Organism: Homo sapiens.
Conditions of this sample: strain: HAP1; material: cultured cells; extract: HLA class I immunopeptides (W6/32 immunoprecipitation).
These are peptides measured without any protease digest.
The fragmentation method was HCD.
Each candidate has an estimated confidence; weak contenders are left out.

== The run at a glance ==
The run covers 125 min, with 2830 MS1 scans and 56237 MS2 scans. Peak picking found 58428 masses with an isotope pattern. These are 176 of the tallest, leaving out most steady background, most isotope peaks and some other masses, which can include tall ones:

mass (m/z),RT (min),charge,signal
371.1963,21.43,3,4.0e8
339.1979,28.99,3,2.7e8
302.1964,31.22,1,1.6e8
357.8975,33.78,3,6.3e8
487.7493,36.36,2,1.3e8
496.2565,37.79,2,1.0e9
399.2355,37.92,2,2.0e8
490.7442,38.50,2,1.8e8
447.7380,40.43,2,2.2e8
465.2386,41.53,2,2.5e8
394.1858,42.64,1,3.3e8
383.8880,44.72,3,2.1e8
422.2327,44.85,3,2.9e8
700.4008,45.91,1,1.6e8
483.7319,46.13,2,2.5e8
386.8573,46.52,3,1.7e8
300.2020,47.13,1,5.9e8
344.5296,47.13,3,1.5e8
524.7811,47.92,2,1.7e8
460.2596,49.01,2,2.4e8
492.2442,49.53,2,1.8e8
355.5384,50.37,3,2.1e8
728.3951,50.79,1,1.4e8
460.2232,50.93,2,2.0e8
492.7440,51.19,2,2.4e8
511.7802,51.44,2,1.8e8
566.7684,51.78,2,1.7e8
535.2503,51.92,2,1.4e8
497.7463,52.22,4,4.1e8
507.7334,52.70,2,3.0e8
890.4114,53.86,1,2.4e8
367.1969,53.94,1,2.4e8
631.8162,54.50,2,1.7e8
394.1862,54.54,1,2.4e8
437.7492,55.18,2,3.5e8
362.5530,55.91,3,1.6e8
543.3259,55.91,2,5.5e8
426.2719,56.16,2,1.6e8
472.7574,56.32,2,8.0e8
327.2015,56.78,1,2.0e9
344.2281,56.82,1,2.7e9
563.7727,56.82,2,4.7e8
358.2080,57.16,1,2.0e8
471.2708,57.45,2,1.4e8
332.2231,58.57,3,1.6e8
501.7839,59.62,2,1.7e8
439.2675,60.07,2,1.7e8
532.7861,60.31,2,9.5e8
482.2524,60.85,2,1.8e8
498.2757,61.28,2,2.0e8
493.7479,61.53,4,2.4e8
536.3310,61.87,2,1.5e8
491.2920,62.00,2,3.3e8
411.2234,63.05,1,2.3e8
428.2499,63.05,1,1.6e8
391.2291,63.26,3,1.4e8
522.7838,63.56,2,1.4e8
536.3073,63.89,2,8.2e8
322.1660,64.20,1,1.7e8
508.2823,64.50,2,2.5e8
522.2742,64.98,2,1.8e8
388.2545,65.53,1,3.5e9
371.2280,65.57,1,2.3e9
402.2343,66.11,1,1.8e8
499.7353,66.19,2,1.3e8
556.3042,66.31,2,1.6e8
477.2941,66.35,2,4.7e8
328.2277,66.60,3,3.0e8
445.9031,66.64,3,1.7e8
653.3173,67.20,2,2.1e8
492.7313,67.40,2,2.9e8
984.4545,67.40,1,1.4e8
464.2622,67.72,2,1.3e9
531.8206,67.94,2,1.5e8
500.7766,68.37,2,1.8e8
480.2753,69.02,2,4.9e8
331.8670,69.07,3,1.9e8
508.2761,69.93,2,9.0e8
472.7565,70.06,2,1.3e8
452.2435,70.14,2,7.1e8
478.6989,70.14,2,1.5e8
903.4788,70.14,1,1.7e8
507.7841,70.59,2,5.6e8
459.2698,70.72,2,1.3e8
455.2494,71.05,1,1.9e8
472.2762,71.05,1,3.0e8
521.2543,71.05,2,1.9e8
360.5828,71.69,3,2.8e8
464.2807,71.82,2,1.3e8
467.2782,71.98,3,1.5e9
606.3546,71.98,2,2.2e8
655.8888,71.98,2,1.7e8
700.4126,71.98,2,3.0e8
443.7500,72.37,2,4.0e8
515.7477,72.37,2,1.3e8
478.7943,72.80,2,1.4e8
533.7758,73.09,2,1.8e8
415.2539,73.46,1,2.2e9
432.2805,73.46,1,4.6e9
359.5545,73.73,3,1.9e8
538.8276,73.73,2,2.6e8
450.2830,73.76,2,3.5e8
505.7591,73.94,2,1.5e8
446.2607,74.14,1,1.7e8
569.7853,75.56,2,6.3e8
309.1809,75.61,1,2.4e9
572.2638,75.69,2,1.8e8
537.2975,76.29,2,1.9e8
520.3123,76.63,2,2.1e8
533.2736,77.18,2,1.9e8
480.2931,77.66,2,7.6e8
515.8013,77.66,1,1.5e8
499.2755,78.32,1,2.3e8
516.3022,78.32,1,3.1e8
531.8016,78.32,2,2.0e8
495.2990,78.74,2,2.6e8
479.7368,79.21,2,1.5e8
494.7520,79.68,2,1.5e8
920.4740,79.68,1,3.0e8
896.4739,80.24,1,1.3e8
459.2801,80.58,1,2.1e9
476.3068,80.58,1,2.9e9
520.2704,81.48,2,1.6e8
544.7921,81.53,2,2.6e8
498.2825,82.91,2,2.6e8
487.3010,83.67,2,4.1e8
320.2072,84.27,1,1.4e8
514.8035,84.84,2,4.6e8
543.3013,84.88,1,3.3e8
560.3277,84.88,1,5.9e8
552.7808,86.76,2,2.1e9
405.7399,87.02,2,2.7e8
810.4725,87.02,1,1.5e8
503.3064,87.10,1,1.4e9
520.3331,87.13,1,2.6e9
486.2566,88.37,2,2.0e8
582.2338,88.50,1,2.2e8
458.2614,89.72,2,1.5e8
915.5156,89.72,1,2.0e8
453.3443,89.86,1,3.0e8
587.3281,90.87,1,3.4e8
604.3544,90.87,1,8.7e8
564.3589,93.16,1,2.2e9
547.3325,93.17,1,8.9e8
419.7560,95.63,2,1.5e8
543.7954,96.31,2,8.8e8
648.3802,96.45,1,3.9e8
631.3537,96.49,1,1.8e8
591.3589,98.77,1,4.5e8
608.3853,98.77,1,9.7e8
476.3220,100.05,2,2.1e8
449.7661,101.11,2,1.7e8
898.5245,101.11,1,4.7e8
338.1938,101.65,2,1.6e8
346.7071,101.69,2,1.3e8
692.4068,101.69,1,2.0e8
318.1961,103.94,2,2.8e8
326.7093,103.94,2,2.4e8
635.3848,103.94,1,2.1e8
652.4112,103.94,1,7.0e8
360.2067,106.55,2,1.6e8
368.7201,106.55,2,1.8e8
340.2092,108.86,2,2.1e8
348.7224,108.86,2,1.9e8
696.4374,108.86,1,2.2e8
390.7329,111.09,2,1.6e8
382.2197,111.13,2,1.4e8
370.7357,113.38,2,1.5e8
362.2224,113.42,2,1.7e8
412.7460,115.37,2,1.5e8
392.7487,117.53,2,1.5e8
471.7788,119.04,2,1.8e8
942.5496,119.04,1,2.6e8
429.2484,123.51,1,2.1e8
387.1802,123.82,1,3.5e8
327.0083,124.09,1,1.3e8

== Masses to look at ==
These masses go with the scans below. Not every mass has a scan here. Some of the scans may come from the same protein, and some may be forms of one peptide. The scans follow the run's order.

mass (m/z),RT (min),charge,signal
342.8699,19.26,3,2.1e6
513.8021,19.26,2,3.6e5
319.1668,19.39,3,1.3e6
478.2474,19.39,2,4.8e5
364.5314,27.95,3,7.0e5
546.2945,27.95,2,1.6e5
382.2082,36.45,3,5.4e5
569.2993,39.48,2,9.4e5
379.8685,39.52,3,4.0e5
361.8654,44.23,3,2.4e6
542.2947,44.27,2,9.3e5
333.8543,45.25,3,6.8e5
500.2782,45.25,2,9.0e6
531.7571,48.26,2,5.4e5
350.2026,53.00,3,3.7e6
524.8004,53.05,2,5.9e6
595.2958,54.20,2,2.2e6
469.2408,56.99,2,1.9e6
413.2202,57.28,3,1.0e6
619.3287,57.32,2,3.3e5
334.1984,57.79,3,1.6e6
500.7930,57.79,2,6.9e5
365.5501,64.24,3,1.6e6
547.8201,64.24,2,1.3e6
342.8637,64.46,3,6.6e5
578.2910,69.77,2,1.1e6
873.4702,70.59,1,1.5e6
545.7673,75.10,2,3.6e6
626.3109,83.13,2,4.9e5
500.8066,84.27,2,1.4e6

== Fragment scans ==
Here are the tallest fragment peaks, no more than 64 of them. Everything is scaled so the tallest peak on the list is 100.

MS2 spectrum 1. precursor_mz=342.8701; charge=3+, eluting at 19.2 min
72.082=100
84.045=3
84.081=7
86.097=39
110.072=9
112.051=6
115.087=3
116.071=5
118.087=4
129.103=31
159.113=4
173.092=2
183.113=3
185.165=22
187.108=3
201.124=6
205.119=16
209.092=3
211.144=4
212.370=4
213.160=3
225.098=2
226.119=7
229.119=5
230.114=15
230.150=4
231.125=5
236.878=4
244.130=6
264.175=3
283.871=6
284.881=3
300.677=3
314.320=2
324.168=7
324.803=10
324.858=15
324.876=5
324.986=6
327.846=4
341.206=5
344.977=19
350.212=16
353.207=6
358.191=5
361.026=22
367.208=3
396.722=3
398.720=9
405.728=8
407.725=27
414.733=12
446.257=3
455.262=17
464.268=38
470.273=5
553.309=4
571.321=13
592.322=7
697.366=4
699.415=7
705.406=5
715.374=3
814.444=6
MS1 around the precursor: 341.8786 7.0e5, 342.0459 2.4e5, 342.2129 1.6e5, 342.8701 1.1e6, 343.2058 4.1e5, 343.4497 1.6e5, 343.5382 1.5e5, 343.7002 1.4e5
Peak annotations: 72.082 [imm V]; 84.081 [imm K-NH3]; 86.097 [imm L/I]; 110.072 [imm H]; 118.087 [y1]; 185.165 [a2]; 187.108 [y2-H2O]; 201.124 [internal-LD-CO]; 205.119 [y2]; 213.160 [b2]; 225.098 [internal-HS]; 229.119 [internal-LD]; 230.150 [internal-KT]; 244.130 [internal-DK]; 324.168 [y3-H2O]; 341.206 [y6-H2O²⁺]; 350.212 [y6²⁺]; 367.208 [internal-TKH]; 398.720 [y7-H2O²⁺]; 407.725 [y7²⁺]; 446.257 [b8-H2O²⁺]; 455.262 [b8²⁺]; 464.268 [y8²⁺]; 470.273 [y4]; 553.309 [y5-H2O]; 571.321 [y5]; 699.415 [y6]; 814.444 [y7]
Possible sequences:
* VLDKTKHSV - near certain, 99%

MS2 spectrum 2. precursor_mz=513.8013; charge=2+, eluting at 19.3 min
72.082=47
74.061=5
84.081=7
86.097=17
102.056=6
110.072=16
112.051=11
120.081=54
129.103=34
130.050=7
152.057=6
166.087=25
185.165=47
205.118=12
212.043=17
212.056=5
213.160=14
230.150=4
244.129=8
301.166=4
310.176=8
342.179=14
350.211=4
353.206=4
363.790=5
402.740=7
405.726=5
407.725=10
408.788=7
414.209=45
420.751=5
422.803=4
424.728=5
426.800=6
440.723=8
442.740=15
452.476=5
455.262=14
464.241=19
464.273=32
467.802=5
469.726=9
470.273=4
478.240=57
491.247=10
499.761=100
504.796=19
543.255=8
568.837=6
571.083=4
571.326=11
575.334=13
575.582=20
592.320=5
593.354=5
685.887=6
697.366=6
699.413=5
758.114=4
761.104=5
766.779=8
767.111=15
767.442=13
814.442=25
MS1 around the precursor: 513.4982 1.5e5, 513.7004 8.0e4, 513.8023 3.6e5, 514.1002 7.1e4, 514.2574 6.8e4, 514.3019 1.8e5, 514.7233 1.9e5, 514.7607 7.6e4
Same neutral mass as scan 1, at another charge and at about the same time. Shared peaks include that scan's y2, y4, y5, y6, y6²⁺, y7, y7²⁺ and y8²⁺.
Peak annotations: 72.082 [imm V]; 74.061 [imm T]; 84.081 [imm K-NH3]; 86.097 [imm L/I]; 110.072 [imm H]; 185.165 [a2]; 205.118 [y2]; 213.160 [b2]; 310.176 [b3-H2O]; 342.179 [y3]; 350.211 [y6²⁺]; 402.740 [b7-H2O²⁺]; 407.725 [y7²⁺]; 455.262 [b8²⁺]; 464.273 [y8²⁺]; 470.273 [y4]; 504.796 [parent-H2O²⁺]; 571.326 [y5]; 699.413 [y6]; 814.442 [y7]
Possible sequences:
* VLDKTKHSV - near certain, 99%

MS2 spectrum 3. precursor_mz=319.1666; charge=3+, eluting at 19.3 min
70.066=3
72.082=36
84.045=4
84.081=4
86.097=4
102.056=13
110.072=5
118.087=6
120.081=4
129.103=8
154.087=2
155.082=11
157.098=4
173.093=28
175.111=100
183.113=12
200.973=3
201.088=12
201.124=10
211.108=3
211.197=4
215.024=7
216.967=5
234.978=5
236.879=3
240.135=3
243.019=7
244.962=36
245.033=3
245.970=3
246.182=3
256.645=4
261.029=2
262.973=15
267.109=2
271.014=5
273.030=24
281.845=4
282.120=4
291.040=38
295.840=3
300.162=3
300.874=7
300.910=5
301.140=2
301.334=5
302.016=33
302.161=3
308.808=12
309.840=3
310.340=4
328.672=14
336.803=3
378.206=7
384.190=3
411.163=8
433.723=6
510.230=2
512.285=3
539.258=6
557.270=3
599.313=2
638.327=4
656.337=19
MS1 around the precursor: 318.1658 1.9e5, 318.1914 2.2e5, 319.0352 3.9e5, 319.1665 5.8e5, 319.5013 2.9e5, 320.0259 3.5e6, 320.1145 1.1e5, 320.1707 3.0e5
Peak annotations: 72.082 [imm V]; 84.045 [imm E-H2O]; 84.081 [imm K-NH3]; 102.056 [imm E]; 110.072 [imm H]; 118.087 [y1]; 173.093 [a2]; 201.088 [b2]; 246.182 [y2]; 256.645 [y4²⁺]; 282.120 [internal-GSH]; 300.162 [y5²⁺]; 328.672 [y6²⁺]; 378.206 [y7²⁺]; 411.163 [internal-GSHE]; 433.723 [y8-H2O²⁺]; 512.285 [y4]; 599.313 [y5]; 638.327 [y6-H2O]; 656.337 [y6]
Possible sequences:
* AEVGSHEKV - near certain, 99%

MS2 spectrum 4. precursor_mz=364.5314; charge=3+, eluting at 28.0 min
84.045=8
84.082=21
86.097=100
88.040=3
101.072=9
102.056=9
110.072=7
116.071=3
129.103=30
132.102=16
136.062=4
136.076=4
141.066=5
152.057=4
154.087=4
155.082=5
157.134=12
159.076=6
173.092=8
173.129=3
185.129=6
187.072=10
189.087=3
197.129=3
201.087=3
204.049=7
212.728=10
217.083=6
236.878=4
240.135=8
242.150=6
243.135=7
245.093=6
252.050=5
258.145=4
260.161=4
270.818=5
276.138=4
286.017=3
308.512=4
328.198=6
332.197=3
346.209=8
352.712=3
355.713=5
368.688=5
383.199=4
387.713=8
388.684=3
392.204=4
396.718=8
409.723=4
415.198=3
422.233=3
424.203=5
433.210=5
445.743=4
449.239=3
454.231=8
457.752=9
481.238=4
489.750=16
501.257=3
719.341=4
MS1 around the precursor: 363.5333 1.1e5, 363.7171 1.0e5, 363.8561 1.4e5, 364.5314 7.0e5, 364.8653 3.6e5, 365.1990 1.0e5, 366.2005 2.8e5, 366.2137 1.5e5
Peak annotations: 84.045 [imm E-H2O]; 84.082 [imm K-NH3]; 86.097 [imm L/I]; 88.040 [imm D]; 101.072 [imm Q]; 102.056 [imm E]; 132.102 [y1]; 157.134 [a2]; 185.129 [b2]; 242.150 [y2-H2O]; 243.135 [y2-NH3]; 260.161 [y2]; 332.197 [y5²⁺]; 387.713 [y6-H2O²⁺]; 396.718 [y6²⁺]; 422.233 [y7-CH4SO²⁺]; 454.231 [y7²⁺]; 457.752 [y8-CH4SO²⁺]; 481.238 [y8-NH3²⁺]; 489.750 [y8²⁺]
Possible sequences:
* LADEKM[Oxidation]KQL - near certain, 99%

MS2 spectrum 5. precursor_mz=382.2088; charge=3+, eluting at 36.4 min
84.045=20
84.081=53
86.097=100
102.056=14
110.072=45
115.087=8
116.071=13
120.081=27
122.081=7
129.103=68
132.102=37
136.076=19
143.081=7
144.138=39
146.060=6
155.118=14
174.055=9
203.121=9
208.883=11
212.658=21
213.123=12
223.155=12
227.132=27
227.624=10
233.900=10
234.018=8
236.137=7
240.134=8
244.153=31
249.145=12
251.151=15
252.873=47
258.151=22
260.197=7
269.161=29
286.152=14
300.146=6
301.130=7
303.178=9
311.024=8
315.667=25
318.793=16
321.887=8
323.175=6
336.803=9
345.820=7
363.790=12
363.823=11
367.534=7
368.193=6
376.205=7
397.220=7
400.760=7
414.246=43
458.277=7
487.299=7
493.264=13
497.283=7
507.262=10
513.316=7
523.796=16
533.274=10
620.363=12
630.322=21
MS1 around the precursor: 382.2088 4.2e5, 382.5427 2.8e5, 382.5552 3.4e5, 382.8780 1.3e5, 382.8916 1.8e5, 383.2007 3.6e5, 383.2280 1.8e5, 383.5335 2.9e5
Peak annotations: 84.045 [imm E-H2O]; 84.081 [imm K-NH3]; 86.097 [imm L/I]; 102.056 [imm E]; 110.072 [imm H]; 132.102 [y1]; 136.076 [imm Y]; 249.145 [b4-H2O²⁺]; 251.151 [y2-H2O]; 258.151 [b4²⁺]; 269.161 [y2]; 286.152 [b2]; 315.667 [y5²⁺]; 376.205 [parent-H2O³⁺]; 397.220 [b3-NH3]; 414.246 [b3]; 497.283 [b4-H2O]; 507.262 [b8²⁺]; 533.274 [y4]; 630.322 [y5]
Possible sequences:
* REKTPTYHL - near certain, 99%

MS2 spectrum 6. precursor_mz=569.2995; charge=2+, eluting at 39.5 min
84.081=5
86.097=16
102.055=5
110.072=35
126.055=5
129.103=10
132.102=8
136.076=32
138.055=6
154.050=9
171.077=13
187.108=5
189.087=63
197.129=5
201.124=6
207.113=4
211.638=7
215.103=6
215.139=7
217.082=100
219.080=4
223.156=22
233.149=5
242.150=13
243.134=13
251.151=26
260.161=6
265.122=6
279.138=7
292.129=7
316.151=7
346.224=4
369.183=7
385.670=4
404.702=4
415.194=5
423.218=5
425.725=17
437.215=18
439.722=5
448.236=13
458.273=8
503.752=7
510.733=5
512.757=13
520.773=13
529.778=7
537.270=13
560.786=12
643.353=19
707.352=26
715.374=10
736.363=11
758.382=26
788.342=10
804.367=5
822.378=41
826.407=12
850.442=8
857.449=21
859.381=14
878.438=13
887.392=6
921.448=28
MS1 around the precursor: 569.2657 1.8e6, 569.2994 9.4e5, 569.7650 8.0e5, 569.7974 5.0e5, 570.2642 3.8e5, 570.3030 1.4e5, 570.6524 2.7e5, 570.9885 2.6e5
Peak annotations: 84.081 [imm K-NH3]; 86.097 [imm L/I]; 102.055 [imm E]; 132.102 [y1]; 136.076 [imm Y]; 242.150 [y2-H2O]; 243.134 [y2-NH3]; 260.161 [y2]; 415.194 [b3]; 439.722 [b7²⁺]; 503.752 [b8²⁺]; 560.786 [parent-NH3²⁺]; 715.374 [b6]; 850.442 [a7]; 878.438 [b7]
Possible sequences:
* REEKTAYQL - near certain, 98%
Looks chimeric with: SEVDGNRM[Oxidation]TL/2 at m/z 569.26, with 217.082 [b2]; 233.149 [y2]; 316.151 [b3]; 707.352 [y6]; 822.378 [y7]; 921.448 [y8]

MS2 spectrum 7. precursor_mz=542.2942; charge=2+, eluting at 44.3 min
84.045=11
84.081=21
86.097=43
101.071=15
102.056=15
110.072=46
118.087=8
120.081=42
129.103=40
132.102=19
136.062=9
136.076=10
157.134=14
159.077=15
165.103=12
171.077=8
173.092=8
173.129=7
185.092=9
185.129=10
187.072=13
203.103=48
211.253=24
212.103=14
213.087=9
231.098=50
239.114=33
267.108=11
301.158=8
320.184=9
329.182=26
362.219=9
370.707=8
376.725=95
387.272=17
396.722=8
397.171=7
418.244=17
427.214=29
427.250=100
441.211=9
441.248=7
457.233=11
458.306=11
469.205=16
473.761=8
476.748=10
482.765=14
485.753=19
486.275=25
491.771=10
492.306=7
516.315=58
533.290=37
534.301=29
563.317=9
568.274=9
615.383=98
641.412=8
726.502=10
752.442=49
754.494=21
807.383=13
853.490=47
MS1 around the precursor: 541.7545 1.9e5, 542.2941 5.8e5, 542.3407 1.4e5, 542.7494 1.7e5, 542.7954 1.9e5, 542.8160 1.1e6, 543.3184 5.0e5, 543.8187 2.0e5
Peak annotations: 84.045 [imm E-H2O]; 86.097 [imm L/I]; 102.056 [imm E]; 110.072 [imm H]; 132.102 [y1]; 203.103 [a2]; 213.087 [b2-H2O]; 231.098 [b2]; 239.114 [internal-TH]; 376.725 [y6²⁺]; 387.272 [y3]; 418.244 [y7-H2O²⁺]; 427.214 [b7²⁺]; 427.250 [y7²⁺]; 441.211 [a4]; 469.205 [b4]; 476.748 [b8²⁺]; 482.765 [y8-H2O²⁺]; 491.771 [y8²⁺]; 516.315 [y4]; 533.290 [parent-H2O²⁺]; 568.274 [b5]; 615.383 [y5]; 752.442 [y6]; 853.490 [y7]
Possible sequences:
* TETHVERVL - near certain, 99%

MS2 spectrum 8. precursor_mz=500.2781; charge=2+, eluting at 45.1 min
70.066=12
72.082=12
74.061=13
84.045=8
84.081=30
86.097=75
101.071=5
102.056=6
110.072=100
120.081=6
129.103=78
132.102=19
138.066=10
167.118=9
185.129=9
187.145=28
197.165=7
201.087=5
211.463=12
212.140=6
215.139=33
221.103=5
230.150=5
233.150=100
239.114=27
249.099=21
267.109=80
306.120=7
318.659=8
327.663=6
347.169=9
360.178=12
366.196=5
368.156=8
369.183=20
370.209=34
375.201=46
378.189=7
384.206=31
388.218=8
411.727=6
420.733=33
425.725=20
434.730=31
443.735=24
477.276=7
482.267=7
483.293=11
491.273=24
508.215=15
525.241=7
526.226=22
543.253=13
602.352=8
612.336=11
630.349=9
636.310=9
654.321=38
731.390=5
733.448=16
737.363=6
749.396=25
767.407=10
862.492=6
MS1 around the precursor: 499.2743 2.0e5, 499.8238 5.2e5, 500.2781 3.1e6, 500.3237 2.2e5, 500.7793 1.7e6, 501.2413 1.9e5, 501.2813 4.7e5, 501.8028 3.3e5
Peak annotations: 74.061 [imm T]; 84.045 [imm E-H2O]; 84.081 [imm K-NH3]; 86.097 [imm L/I]; 102.056 [imm E]; 110.072 [imm H]; 132.102 [y1]; 212.140 [internal-TK-H2O]; 215.139 [y2-H2O]; 230.150 [internal-TK]; 233.150 [y2]; 239.114 [a2]; 249.099 [b2-H2O]; 267.109 [b2]; 318.659 [b6-H2O²⁺]; 327.663 [b6²⁺]; 368.156 [b3]; 375.201 [b7-H2O²⁺]; 384.206 [b7²⁺]; 388.218 [internal-TGTK]; 425.725 [b8-H2O²⁺]; 434.730 [b8²⁺]; 491.273 [parent-H2O²⁺]; 508.215 [b5-H2O]; 526.226 [b5]; 636.310 [b6-H2O]; 654.321 [b6]; 733.448 [y7]; 749.396 [b7-H2O]; 767.407 [b7]; 862.492 [y8]
Possible sequences:
* HETGTKITI - near certain, 99%

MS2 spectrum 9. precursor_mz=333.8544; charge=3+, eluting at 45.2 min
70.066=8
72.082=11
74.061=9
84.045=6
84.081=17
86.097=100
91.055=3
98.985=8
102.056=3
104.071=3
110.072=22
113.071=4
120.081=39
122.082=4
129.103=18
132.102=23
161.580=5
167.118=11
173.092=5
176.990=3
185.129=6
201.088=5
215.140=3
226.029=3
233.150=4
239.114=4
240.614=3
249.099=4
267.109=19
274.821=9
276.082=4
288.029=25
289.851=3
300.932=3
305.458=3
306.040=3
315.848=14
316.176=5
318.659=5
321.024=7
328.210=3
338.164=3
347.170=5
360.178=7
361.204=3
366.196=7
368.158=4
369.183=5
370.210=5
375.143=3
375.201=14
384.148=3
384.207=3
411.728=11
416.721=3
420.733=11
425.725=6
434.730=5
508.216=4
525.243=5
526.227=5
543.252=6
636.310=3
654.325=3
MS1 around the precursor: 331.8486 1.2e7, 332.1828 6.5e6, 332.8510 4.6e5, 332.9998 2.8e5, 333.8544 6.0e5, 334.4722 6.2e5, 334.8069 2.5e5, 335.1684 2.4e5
The same neutral mass as scan 8, at another charge and at about the same time. Recurring here: scan 8's b2, b3, b5, b6, b7²⁺, b8²⁺, y1 and y2.
Peak annotations: 74.061 [imm T]; 84.045 [imm E-H2O]; 84.081 [imm K-NH3]; 86.097 [imm L/I]; 102.056 [imm E]; 110.072 [imm H]; 132.102 [y1]; 215.140 [y2-H2O]; 233.150 [y2]; 239.114 [a2]; 249.099 [b2-H2O]; 267.109 [b2]; 318.659 [b6-H2O²⁺]; 368.158 [b3]; 375.201 [b7-H2O²⁺]; 384.207 [b7²⁺]; 425.725 [b8-H2O²⁺]; 434.730 [b8²⁺]; 508.216 [b5-H2O]; 526.227 [b5]; 636.310 [b6-H2O]; 654.325 [b6]
Possible sequences:
* HETGTKITI - near certain, 99%

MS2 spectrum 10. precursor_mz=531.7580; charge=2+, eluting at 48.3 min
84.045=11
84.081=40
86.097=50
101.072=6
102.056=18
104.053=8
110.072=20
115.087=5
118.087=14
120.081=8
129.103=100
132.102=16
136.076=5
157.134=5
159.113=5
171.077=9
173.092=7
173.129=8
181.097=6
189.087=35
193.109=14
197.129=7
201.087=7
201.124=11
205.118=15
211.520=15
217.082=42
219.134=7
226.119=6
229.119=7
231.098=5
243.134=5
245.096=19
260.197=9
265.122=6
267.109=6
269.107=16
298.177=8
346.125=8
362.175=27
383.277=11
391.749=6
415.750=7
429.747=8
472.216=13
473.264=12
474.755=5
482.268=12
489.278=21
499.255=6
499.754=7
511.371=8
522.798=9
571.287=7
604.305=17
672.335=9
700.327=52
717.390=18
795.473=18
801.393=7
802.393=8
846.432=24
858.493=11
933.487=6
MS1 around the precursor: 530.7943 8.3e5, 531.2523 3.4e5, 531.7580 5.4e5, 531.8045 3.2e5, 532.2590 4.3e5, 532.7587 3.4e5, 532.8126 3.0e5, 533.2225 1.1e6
Peak annotations: 84.045 [imm E-H2O]; 86.097 [imm L/I]; 102.056 [imm E]; 132.102 [y1]; 189.087 [a2]; 201.124 [y2-H2O]; 217.082 [b2]; 219.134 [y2]; 346.125 [b3]; 489.278 [y4]; 604.305 [y5]; 717.390 [y6]; 846.432 [y7]
Possible sequences:
* SEELDNRSL - near certain, 99%

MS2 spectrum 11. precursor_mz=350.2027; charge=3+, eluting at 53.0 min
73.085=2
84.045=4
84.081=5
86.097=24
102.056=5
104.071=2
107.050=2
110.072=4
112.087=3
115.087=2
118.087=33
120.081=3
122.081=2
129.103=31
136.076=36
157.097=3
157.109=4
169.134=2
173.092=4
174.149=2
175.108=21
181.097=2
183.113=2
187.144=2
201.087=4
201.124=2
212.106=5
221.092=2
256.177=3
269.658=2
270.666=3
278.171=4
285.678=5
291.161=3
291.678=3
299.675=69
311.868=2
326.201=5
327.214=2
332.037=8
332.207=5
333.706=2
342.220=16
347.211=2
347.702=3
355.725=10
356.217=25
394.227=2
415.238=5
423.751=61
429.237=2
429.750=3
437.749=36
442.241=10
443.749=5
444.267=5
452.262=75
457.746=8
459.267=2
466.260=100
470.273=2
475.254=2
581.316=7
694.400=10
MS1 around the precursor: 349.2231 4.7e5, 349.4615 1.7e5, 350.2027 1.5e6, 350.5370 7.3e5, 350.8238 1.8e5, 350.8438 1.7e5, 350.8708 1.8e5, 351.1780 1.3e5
Peak annotations: 86.097 [imm L/I]; 112.087 [imm R-NH3]; 118.087 [y1]; 120.081 [b2-NH3²⁺]; 136.076 [imm Y]; 157.097 [y2-H2O]; 175.108 [y2]; 221.092 [internal-YG]; 256.177 [b2]; 291.161 [b5-NH3²⁺]; 299.675 [b5²⁺]; 327.214 [b3]; 347.211 [b6-H2O²⁺]; 347.702 [b6-NH3²⁺]; 356.217 [b6²⁺]; 429.237 [b7-NH3²⁺]; 437.749 [b7²⁺]; 442.241 [b4]; 457.746 [b8-NH3²⁺]; 466.260 [b8²⁺]; 581.316 [b5-NH3]; 694.400 [b6-NH3]
Possible sequences:
* RVADRLYGV - near certain, 99%

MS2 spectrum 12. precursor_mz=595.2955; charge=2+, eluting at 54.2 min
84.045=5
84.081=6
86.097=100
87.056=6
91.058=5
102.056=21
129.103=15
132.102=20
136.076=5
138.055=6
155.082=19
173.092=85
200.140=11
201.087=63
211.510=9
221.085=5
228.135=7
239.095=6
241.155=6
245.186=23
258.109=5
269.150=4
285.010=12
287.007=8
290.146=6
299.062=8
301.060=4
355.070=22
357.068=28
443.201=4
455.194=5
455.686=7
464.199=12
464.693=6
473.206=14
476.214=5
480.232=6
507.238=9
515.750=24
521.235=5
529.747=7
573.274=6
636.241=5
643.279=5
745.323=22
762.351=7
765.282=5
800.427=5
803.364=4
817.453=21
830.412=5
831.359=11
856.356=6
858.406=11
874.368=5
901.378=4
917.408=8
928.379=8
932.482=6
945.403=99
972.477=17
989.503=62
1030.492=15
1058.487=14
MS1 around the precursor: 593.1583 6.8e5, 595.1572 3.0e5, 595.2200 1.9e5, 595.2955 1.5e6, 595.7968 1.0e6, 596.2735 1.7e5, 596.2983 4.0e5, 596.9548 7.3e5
Peak annotations: 84.045 [imm E-H2O]; 86.097 [imm L/I]; 87.056 [imm N]; 102.056 [imm E]; 132.102 [y1]; 173.092 [a2]; 200.140 [internal-NL-CO]; 201.087 [b2]; 228.135 [internal-NL]; 245.186 [y2]; 258.109 [b3]; 443.201 [internal-GDNR]; 464.199 [b9-H2O²⁺]; 464.693 [b9-NH3²⁺]; 473.206 [b9²⁺]; 521.235 [b10-NH3²⁺]; 529.747 [b10²⁺]; 643.279 [b6]; 800.427 [y7-NH3]; 803.364 [a8]; 817.453 [y7]; 831.359 [b8]; 917.408 [a9]; 928.379 [b9-NH3]; 932.482 [y8]; 945.403 [b9]; 972.477 [y9-NH3]; 989.503 [y9]; 1030.492 [a10]; 1058.487 [b10]
Possible sequences:
* AEGDNRSTNLL - near certain, 99%

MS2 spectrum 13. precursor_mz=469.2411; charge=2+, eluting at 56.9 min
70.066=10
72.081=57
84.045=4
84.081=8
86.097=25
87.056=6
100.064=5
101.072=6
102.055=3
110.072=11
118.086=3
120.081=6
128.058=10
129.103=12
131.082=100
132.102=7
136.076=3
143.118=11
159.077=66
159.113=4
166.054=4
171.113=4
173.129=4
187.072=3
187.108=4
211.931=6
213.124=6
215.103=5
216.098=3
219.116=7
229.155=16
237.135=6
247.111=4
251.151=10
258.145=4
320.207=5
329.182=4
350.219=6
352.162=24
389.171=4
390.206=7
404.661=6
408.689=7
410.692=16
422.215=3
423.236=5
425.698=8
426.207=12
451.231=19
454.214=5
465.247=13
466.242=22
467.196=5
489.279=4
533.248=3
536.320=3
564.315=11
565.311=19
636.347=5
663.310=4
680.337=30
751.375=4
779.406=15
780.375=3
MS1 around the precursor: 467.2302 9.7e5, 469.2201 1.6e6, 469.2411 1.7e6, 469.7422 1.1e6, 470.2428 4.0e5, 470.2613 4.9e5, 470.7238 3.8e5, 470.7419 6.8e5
Peak annotations: 70.066 [imm P]; 72.081 [imm V]; 87.056 [imm N]; 110.072 [imm H]; 118.086 [y1]; 131.082 [a2]; 143.118 [internal-AV-CO]; 159.077 [b2]; 171.113 [internal-AV]; 215.103 [y2-NH3]; 237.135 [internal-VH]; 258.145 [b3]; 329.182 [y3]; 352.162 [internal-DVH]; 390.206 [y7²⁺]; 451.231 [internal-VDVH]; 466.242 [y4]; 565.311 [y5]; 663.310 [y6-NH3]; 680.337 [y6]; 779.406 [y7]
Possible sequences:
* SAVDVHPNV - near certain, 99%

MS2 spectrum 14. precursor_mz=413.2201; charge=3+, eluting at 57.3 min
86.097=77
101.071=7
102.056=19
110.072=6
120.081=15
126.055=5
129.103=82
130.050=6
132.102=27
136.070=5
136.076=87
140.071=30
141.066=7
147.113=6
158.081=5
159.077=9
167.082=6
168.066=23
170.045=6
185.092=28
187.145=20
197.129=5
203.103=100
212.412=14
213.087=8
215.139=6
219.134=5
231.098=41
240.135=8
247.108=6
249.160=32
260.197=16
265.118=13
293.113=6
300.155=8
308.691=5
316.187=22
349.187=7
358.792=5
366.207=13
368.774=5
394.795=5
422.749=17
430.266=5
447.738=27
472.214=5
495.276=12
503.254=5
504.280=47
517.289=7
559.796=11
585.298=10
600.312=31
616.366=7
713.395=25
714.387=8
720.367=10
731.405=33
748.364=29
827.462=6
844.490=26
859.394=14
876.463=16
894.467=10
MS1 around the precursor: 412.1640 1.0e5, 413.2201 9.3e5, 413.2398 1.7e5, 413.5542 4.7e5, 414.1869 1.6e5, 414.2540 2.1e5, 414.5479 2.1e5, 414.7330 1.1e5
Peak annotations: 86.097 [imm L/I]; 102.056 [imm E]; 132.102 [y1]; 136.076 [imm Y]; 203.103 [a2]; 213.087 [b2-H2O]; 231.098 [b2]; 260.197 [y2]; 265.118 [internal-EY-CO]; 293.113 [internal-EY]; 308.691 [y5²⁺]; 366.207 [y6²⁺]; 422.749 [y7²⁺]; 472.214 [internal-DRAE]; 495.276 [y8-H2O²⁺]; 504.280 [y8²⁺]; 559.796 [y9-H2O²⁺]; 713.395 [y6-H2O]; 731.405 [y6]; 827.462 [y7-NH3]; 844.490 [y7]
Possible sequences:
* TEYLDRAEKL - near certain, 99%

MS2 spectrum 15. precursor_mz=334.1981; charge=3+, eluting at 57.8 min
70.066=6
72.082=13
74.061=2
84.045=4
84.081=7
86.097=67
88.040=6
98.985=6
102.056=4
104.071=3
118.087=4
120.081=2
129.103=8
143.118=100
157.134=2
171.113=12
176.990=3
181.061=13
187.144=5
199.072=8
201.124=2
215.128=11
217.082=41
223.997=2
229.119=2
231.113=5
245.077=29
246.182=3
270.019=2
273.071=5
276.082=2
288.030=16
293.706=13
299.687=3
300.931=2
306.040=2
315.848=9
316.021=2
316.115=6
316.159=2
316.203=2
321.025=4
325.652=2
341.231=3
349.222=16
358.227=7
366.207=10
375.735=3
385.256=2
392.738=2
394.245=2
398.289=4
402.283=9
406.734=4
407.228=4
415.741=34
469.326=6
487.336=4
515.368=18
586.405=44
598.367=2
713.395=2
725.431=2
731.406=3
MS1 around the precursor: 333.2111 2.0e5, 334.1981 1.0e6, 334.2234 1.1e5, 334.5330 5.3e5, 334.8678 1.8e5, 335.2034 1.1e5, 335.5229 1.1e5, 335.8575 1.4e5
Peak annotations: 72.082 [imm V]; 84.045 [imm E-H2O]; 84.081 [imm K-NH3]; 86.097 [imm L/I]; 88.040 [imm D]; 102.056 [imm E]; 118.087 [y1]; 143.118 [a2]; 171.113 [b2]; 201.124 [internal-LD-CO]; 217.082 [internal-DE-CO]; 229.119 [internal-LD]; 245.077 [internal-DE]; 246.182 [y2]; 293.706 [y5²⁺]; 316.115 [internal-DEA]; 341.231 [internal-AIR]; 349.222 [y6-H2O²⁺]; 358.227 [y6²⁺]; 385.256 [y3-NH3]; 398.289 [internal-IRK]; 402.283 [y3]; 406.734 [y7-H2O²⁺]; 407.228 [y7-NH3²⁺]; 415.741 [y7²⁺]; 469.326 [internal-AIRK]; 515.368 [y4]; 586.405 [y5]
Possible sequences:
* GLDEAIRKV - near certain, 99%

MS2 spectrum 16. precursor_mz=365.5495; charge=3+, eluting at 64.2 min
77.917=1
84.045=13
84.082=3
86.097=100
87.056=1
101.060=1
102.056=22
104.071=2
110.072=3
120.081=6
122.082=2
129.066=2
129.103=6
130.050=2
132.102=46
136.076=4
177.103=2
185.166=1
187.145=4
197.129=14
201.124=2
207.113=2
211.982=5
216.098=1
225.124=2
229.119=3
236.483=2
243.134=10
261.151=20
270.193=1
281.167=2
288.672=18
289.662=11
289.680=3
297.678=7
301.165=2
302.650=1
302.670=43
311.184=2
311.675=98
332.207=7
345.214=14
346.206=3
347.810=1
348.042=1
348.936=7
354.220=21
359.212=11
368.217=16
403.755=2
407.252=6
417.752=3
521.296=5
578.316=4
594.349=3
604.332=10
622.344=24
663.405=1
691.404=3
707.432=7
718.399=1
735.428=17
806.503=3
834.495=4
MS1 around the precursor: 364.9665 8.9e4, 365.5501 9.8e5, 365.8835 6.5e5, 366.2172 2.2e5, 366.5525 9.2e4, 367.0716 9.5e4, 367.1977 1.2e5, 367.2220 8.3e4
Peak annotations: 84.045 [imm E-H2O]; 86.097 [imm L/I]; 87.056 [imm N]; 102.056 [imm E]; 110.072 [imm H]; 132.102 [y1]; 201.124 [internal-VE-CO]; 216.098 [internal-NT]; 229.119 [internal-VE]; 243.134 [y2-H2O]; 261.151 [b4²⁺]; 270.193 [b2]; 302.670 [b5-H2O²⁺]; 311.675 [b5²⁺]; 359.212 [b6-H2O²⁺]; 368.217 [b6²⁺]; 407.252 [b3]; 417.752 [b7²⁺]; 521.296 [b4]; 594.349 [a5]; 604.332 [b5-H2O]; 622.344 [b5]; 707.432 [a6]; 718.399 [b6-NH3]; 735.428 [b6]; 806.503 [a7]; 834.495 [b7]
Possible sequences:
* RLHNTIVEI - near certain, 99%

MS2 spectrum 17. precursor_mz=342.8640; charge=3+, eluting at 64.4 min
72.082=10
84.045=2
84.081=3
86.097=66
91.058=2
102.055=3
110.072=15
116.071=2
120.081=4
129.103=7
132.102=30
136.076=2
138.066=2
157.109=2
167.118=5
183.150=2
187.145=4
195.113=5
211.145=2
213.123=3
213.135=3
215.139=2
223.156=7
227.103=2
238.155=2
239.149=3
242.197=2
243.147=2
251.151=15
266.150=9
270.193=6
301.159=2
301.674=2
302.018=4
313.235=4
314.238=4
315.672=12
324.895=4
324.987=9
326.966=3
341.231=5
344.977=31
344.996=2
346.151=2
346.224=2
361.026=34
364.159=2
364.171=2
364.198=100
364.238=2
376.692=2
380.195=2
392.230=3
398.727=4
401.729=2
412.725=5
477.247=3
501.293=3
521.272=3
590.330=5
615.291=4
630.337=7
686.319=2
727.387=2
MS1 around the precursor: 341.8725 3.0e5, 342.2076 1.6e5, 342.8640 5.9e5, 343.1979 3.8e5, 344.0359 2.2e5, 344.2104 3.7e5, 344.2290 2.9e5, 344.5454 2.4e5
Peak annotations: 84.045 [imm E-H2O]; 86.097 [imm L/I]; 102.055 [imm E]; 110.072 [imm H]; 132.102 [y1]; 167.118 [internal-PP-CO]; 195.113 [internal-PP]; 223.156 [a2]; 227.103 [internal-EP]; 251.151 [b2]; 266.150 [internal-PPA]; 315.672 [b5²⁺]; 346.224 [b3-H2O]; 364.198 [b6²⁺]; 364.238 [b3]; 380.195 [internal-LHE]; 412.725 [b7²⁺]; 477.247 [internal-LHEP]; 501.293 [b4]; 630.337 [b5]; 727.387 [b6]
Possible sequences:
* HLLHEPPAL - near certain, 99%

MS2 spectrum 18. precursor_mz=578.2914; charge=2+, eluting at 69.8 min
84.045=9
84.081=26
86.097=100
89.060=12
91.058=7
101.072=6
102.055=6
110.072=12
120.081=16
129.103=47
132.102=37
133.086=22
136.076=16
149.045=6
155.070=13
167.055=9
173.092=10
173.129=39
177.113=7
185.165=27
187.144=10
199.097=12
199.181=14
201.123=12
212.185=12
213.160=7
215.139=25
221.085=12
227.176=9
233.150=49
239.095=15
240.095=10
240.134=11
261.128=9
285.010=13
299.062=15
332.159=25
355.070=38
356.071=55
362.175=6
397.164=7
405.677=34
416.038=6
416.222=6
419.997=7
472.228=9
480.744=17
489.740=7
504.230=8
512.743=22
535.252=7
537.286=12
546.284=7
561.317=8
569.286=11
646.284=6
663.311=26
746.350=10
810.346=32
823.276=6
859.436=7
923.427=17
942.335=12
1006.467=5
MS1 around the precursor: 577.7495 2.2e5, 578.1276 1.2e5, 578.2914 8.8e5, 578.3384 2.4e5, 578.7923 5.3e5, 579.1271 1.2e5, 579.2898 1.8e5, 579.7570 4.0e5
Peak annotations: 84.045 [imm E-H2O]; 84.081 [imm K-NH3]; 86.097 [imm L/I]; 101.072 [imm Q]; 102.055 [imm E]; 132.102 [y1]; 136.076 [imm Y]; 215.139 [y2-H2O]; 233.150 [y2]; 240.134 [b2-H2O]; 261.128 [internal-M[Oxidation]L]; 332.159 [b5²⁺]; 362.175 [internal-M[Oxidation]LT]; 397.164 [b6-NH3²⁺]; 405.677 [b6²⁺]; 504.230 [b8-NH3²⁺]; 512.743 [b8²⁺]; 535.252 [b4]; 569.286 [parent-H2O²⁺]; 646.284 [b5-NH3]; 663.311 [b5]; 746.350 [b6-CH4SO]; 810.346 [b6]; 859.436 [b7-CH4SO]; 923.427 [b7]; 1006.467 [b8-H2O]
Possible sequences:
* KENYQM[Oxidation]LTL - near certain, 99%

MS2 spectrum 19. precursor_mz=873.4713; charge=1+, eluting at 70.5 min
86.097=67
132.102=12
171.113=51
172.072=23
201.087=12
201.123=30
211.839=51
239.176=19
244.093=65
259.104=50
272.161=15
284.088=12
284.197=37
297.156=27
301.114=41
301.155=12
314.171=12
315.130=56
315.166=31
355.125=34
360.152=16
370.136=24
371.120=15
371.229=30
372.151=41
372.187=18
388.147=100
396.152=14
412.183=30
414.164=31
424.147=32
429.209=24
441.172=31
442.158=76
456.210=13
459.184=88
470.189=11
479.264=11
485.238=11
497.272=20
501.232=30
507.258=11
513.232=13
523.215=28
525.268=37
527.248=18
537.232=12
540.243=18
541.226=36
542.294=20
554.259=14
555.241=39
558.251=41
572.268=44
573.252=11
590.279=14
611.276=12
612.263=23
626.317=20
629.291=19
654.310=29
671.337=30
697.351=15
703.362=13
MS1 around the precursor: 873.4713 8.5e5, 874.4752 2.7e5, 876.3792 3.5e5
Peak annotations: 86.097 [imm L/I]; 132.102 [y1]; 171.113 [b2]; 259.104 [internal-SGN]; 272.161 [internal-AIS]; 284.197 [b3]; 301.114 [internal-GNE]; 314.171 [y3-H2O]; 315.130 [internal-NEA]; 371.229 [b4]; 372.151 [internal-GNEA]; 372.187 [internal-ISGN]; 388.147 [internal-SGNE]; 485.238 [y5-H2O]; 525.268 [b6-NH3]; 542.294 [b6]; 572.268 [y6-H2O]; 573.252 [y6-NH3]; 590.279 [y6]; 654.310 [b7-NH3]; 671.337 [b7]; 703.362 [y7]
Possible sequences:
* VAISGNEAL - near certain, 99%

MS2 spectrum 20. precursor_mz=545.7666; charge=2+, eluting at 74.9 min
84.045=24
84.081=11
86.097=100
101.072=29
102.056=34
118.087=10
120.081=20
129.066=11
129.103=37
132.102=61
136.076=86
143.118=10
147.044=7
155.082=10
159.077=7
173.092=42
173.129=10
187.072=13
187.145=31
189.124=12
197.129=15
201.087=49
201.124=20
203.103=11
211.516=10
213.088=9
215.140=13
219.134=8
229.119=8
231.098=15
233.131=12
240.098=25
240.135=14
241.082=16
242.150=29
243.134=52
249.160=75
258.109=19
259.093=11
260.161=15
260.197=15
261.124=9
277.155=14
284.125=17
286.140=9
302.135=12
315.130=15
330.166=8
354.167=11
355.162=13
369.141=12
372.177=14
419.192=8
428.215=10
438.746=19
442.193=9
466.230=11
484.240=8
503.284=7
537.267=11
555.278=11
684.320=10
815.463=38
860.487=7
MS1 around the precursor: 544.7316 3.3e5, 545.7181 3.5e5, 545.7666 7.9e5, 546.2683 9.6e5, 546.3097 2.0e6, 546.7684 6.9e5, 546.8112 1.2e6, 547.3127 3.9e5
Peak annotations: 84.045 [imm E-H2O]; 86.097 [imm L/I]; 101.072 [imm Q]; 102.056 [imm E]; 132.102 [y1]; 173.092 [a2]; 201.087 [b2]; 242.150 [y2-H2O]; 243.134 [y2-NH3]; 260.161 [y2]; 284.125 [b3-H2O]; 302.135 [b3]; 330.166 [internal-SLE]; 355.162 [b4-H2O]; 372.177 [y3-NH3]; 442.193 [b5-H2O]; 555.278 [b6-H2O]; 684.320 [b7-H2O]
Possible sequences:
* AETASLEEQL - very likely, 90%

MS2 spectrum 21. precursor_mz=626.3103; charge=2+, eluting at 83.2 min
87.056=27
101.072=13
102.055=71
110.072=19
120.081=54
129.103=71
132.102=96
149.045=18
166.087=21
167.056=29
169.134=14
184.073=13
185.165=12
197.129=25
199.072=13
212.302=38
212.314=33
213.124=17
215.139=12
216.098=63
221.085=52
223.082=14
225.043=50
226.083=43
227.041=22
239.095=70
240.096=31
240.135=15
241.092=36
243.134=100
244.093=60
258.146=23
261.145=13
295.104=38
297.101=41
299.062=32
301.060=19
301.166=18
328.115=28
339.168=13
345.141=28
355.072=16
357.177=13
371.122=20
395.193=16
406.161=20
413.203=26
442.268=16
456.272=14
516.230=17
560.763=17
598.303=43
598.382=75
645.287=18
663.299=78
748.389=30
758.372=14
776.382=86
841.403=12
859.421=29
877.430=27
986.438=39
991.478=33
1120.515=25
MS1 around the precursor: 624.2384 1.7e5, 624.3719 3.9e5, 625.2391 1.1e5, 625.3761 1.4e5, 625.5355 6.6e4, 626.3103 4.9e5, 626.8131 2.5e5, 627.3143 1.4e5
Peak annotations: 87.056 [imm N]; 102.055 [imm E]; 120.081 [imm F]; 132.102 [y1]; 240.135 [b2-H2O]; 243.134 [y2-H2O]; 258.146 [b2]; 261.145 [y2]; 345.141 [internal-TNE]; 357.177 [y3-H2O]; 406.161 [internal-EEF]; 516.230 [b4]; 560.763 [b9²⁺]; 645.287 [b5-H2O]; 663.299 [b5]; 748.389 [a6]; 758.372 [b6-H2O]; 776.382 [b6]; 859.421 [b7-H2O]; 877.430 [b7]; 991.478 [b8]; 1120.515 [b9]
Possible sequences:
* KEEEFLTNEL - near certain, 99%

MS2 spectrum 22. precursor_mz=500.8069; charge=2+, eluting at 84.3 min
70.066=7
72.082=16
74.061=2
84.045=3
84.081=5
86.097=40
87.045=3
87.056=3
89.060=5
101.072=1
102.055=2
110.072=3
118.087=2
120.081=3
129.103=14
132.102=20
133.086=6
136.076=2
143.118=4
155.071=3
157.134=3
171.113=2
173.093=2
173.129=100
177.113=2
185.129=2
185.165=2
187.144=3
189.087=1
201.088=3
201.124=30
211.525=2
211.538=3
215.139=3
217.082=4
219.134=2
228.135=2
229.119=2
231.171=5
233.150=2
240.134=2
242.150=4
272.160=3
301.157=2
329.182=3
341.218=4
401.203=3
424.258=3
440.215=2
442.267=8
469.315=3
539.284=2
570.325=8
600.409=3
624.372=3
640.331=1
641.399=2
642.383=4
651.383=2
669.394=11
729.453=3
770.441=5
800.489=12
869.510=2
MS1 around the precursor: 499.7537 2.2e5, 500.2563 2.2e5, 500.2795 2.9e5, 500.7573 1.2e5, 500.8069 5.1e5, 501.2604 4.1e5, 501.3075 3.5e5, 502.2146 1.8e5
Peak annotations: 72.082 [imm V]; 74.061 [a1]; 84.045 [imm E-H2O]; 84.081 [imm K-NH3]; 86.097 [imm L/I]; 101.072 [imm Q]; 102.055 [imm E]; 118.087 [y1]; 143.118 [internal-VA-CO]; 171.113 [internal-VA]; 173.093 [internal-AE-CO]; 173.129 [a2]; 201.088 [internal-AE]; 201.124 [b2]; 231.171 [y2]; 242.150 [internal-QL]; 272.160 [b3]; 341.218 [y3-H2O]; 401.203 [b4]; 442.267 [b8²⁺]; 469.315 [y4-H2O]; 600.409 [y5]; 624.372 [b6-H2O]; 642.383 [b6]; 729.453 [y6]; 770.441 [b7]; 800.489 [y7]
Possible sequences:
* TVAELKQLV - likely, 65%
* SLAEKIQVL - long shot, 20%
More than one sequence is compatible with the scan.

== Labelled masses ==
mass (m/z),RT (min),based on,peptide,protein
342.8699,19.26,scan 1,VLDKTKHSV,PRRC1
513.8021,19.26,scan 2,VLDKTKHSV,PRRC1
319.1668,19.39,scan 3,AEVGSHEKV,PKMYT1
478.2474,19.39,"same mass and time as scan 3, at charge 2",AEVGSHEKV,PKMYT1
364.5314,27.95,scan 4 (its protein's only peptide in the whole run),LADEKM[Oxidation]KQL,TRIM35 (rests on one peptide)
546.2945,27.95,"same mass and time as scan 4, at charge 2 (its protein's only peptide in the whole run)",LADEKM[Oxidation]KQL,TRIM35 (rests on one peptide)
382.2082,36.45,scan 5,REKTPTYHL,FAT4
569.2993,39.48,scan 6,REEKTAYQL,FAT4
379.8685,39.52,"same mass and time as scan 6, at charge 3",REEKTAYQL,FAT4
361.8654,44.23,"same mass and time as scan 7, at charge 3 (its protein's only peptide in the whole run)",TETHVERVL,PTPN23 (rests on one peptide)
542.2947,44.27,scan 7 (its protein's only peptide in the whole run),TETHVERVL,PTPN23 (rests on one peptide)
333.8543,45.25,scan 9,HETGTKITI,IGF2BP2
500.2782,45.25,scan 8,HETGTKITI,IGF2BP2
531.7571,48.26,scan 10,SEELDNRSL,SMC4
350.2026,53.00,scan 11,RVADRLYGV,SNX4
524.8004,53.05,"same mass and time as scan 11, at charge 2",RVADRLYGV,SNX4
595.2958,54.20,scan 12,AEGDNRSTNLL,ARL6IP1
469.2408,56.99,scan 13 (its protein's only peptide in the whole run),SAVDVHPNV,PLOD2 (rests on one peptide)
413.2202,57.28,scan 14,TEYLDRAEKL,VPS4B
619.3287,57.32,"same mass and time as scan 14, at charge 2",TEYLDRAEKL,VPS4B
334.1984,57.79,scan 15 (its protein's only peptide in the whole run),GLDEAIRKV,GLYATL2 (rests on one peptide)
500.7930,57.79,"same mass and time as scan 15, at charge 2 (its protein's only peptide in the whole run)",GLDEAIRKV,GLYATL2 (rests on one peptide)
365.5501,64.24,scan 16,RLHNTIVEI,SMC4
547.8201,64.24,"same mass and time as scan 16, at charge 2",RLHNTIVEI,SMC4
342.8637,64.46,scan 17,HLLHEPPAL,TRAPPC11
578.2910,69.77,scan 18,KENYQM[Oxidation]LTL,SMC4
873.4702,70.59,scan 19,VAISGNEAL,ZFHX4
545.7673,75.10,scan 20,AETASLEEQL,ARL6IP1
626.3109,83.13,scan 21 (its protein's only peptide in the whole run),KEEEFLTNEL,CCDC6 (rests on one peptide)
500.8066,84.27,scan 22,TVAELKQLV (uncertain),-

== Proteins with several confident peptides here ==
- Scans 5 and 6: 2 peptides of Protocadherin Fat 4 (FAT4, Q6V0I7). These scans cover residues 753-761 and 2219-2227 of its 4981 residues.
- Scans 10, 16 and 18: 3 peptides of Structural maintenance of chromosomes protein 4 (SMC4, Q9NTJ3). These scans cover residues 50-58, 886-894 and 1147-1155 of its 1288 residues.
- Scans 12 and 20: 2 peptides of ADP-ribosylation factor-like protein 6-interacting protein 1 (ARL6IP1, Q15041). These scans cover residues 2-12 and 14-23 of its 203 residues.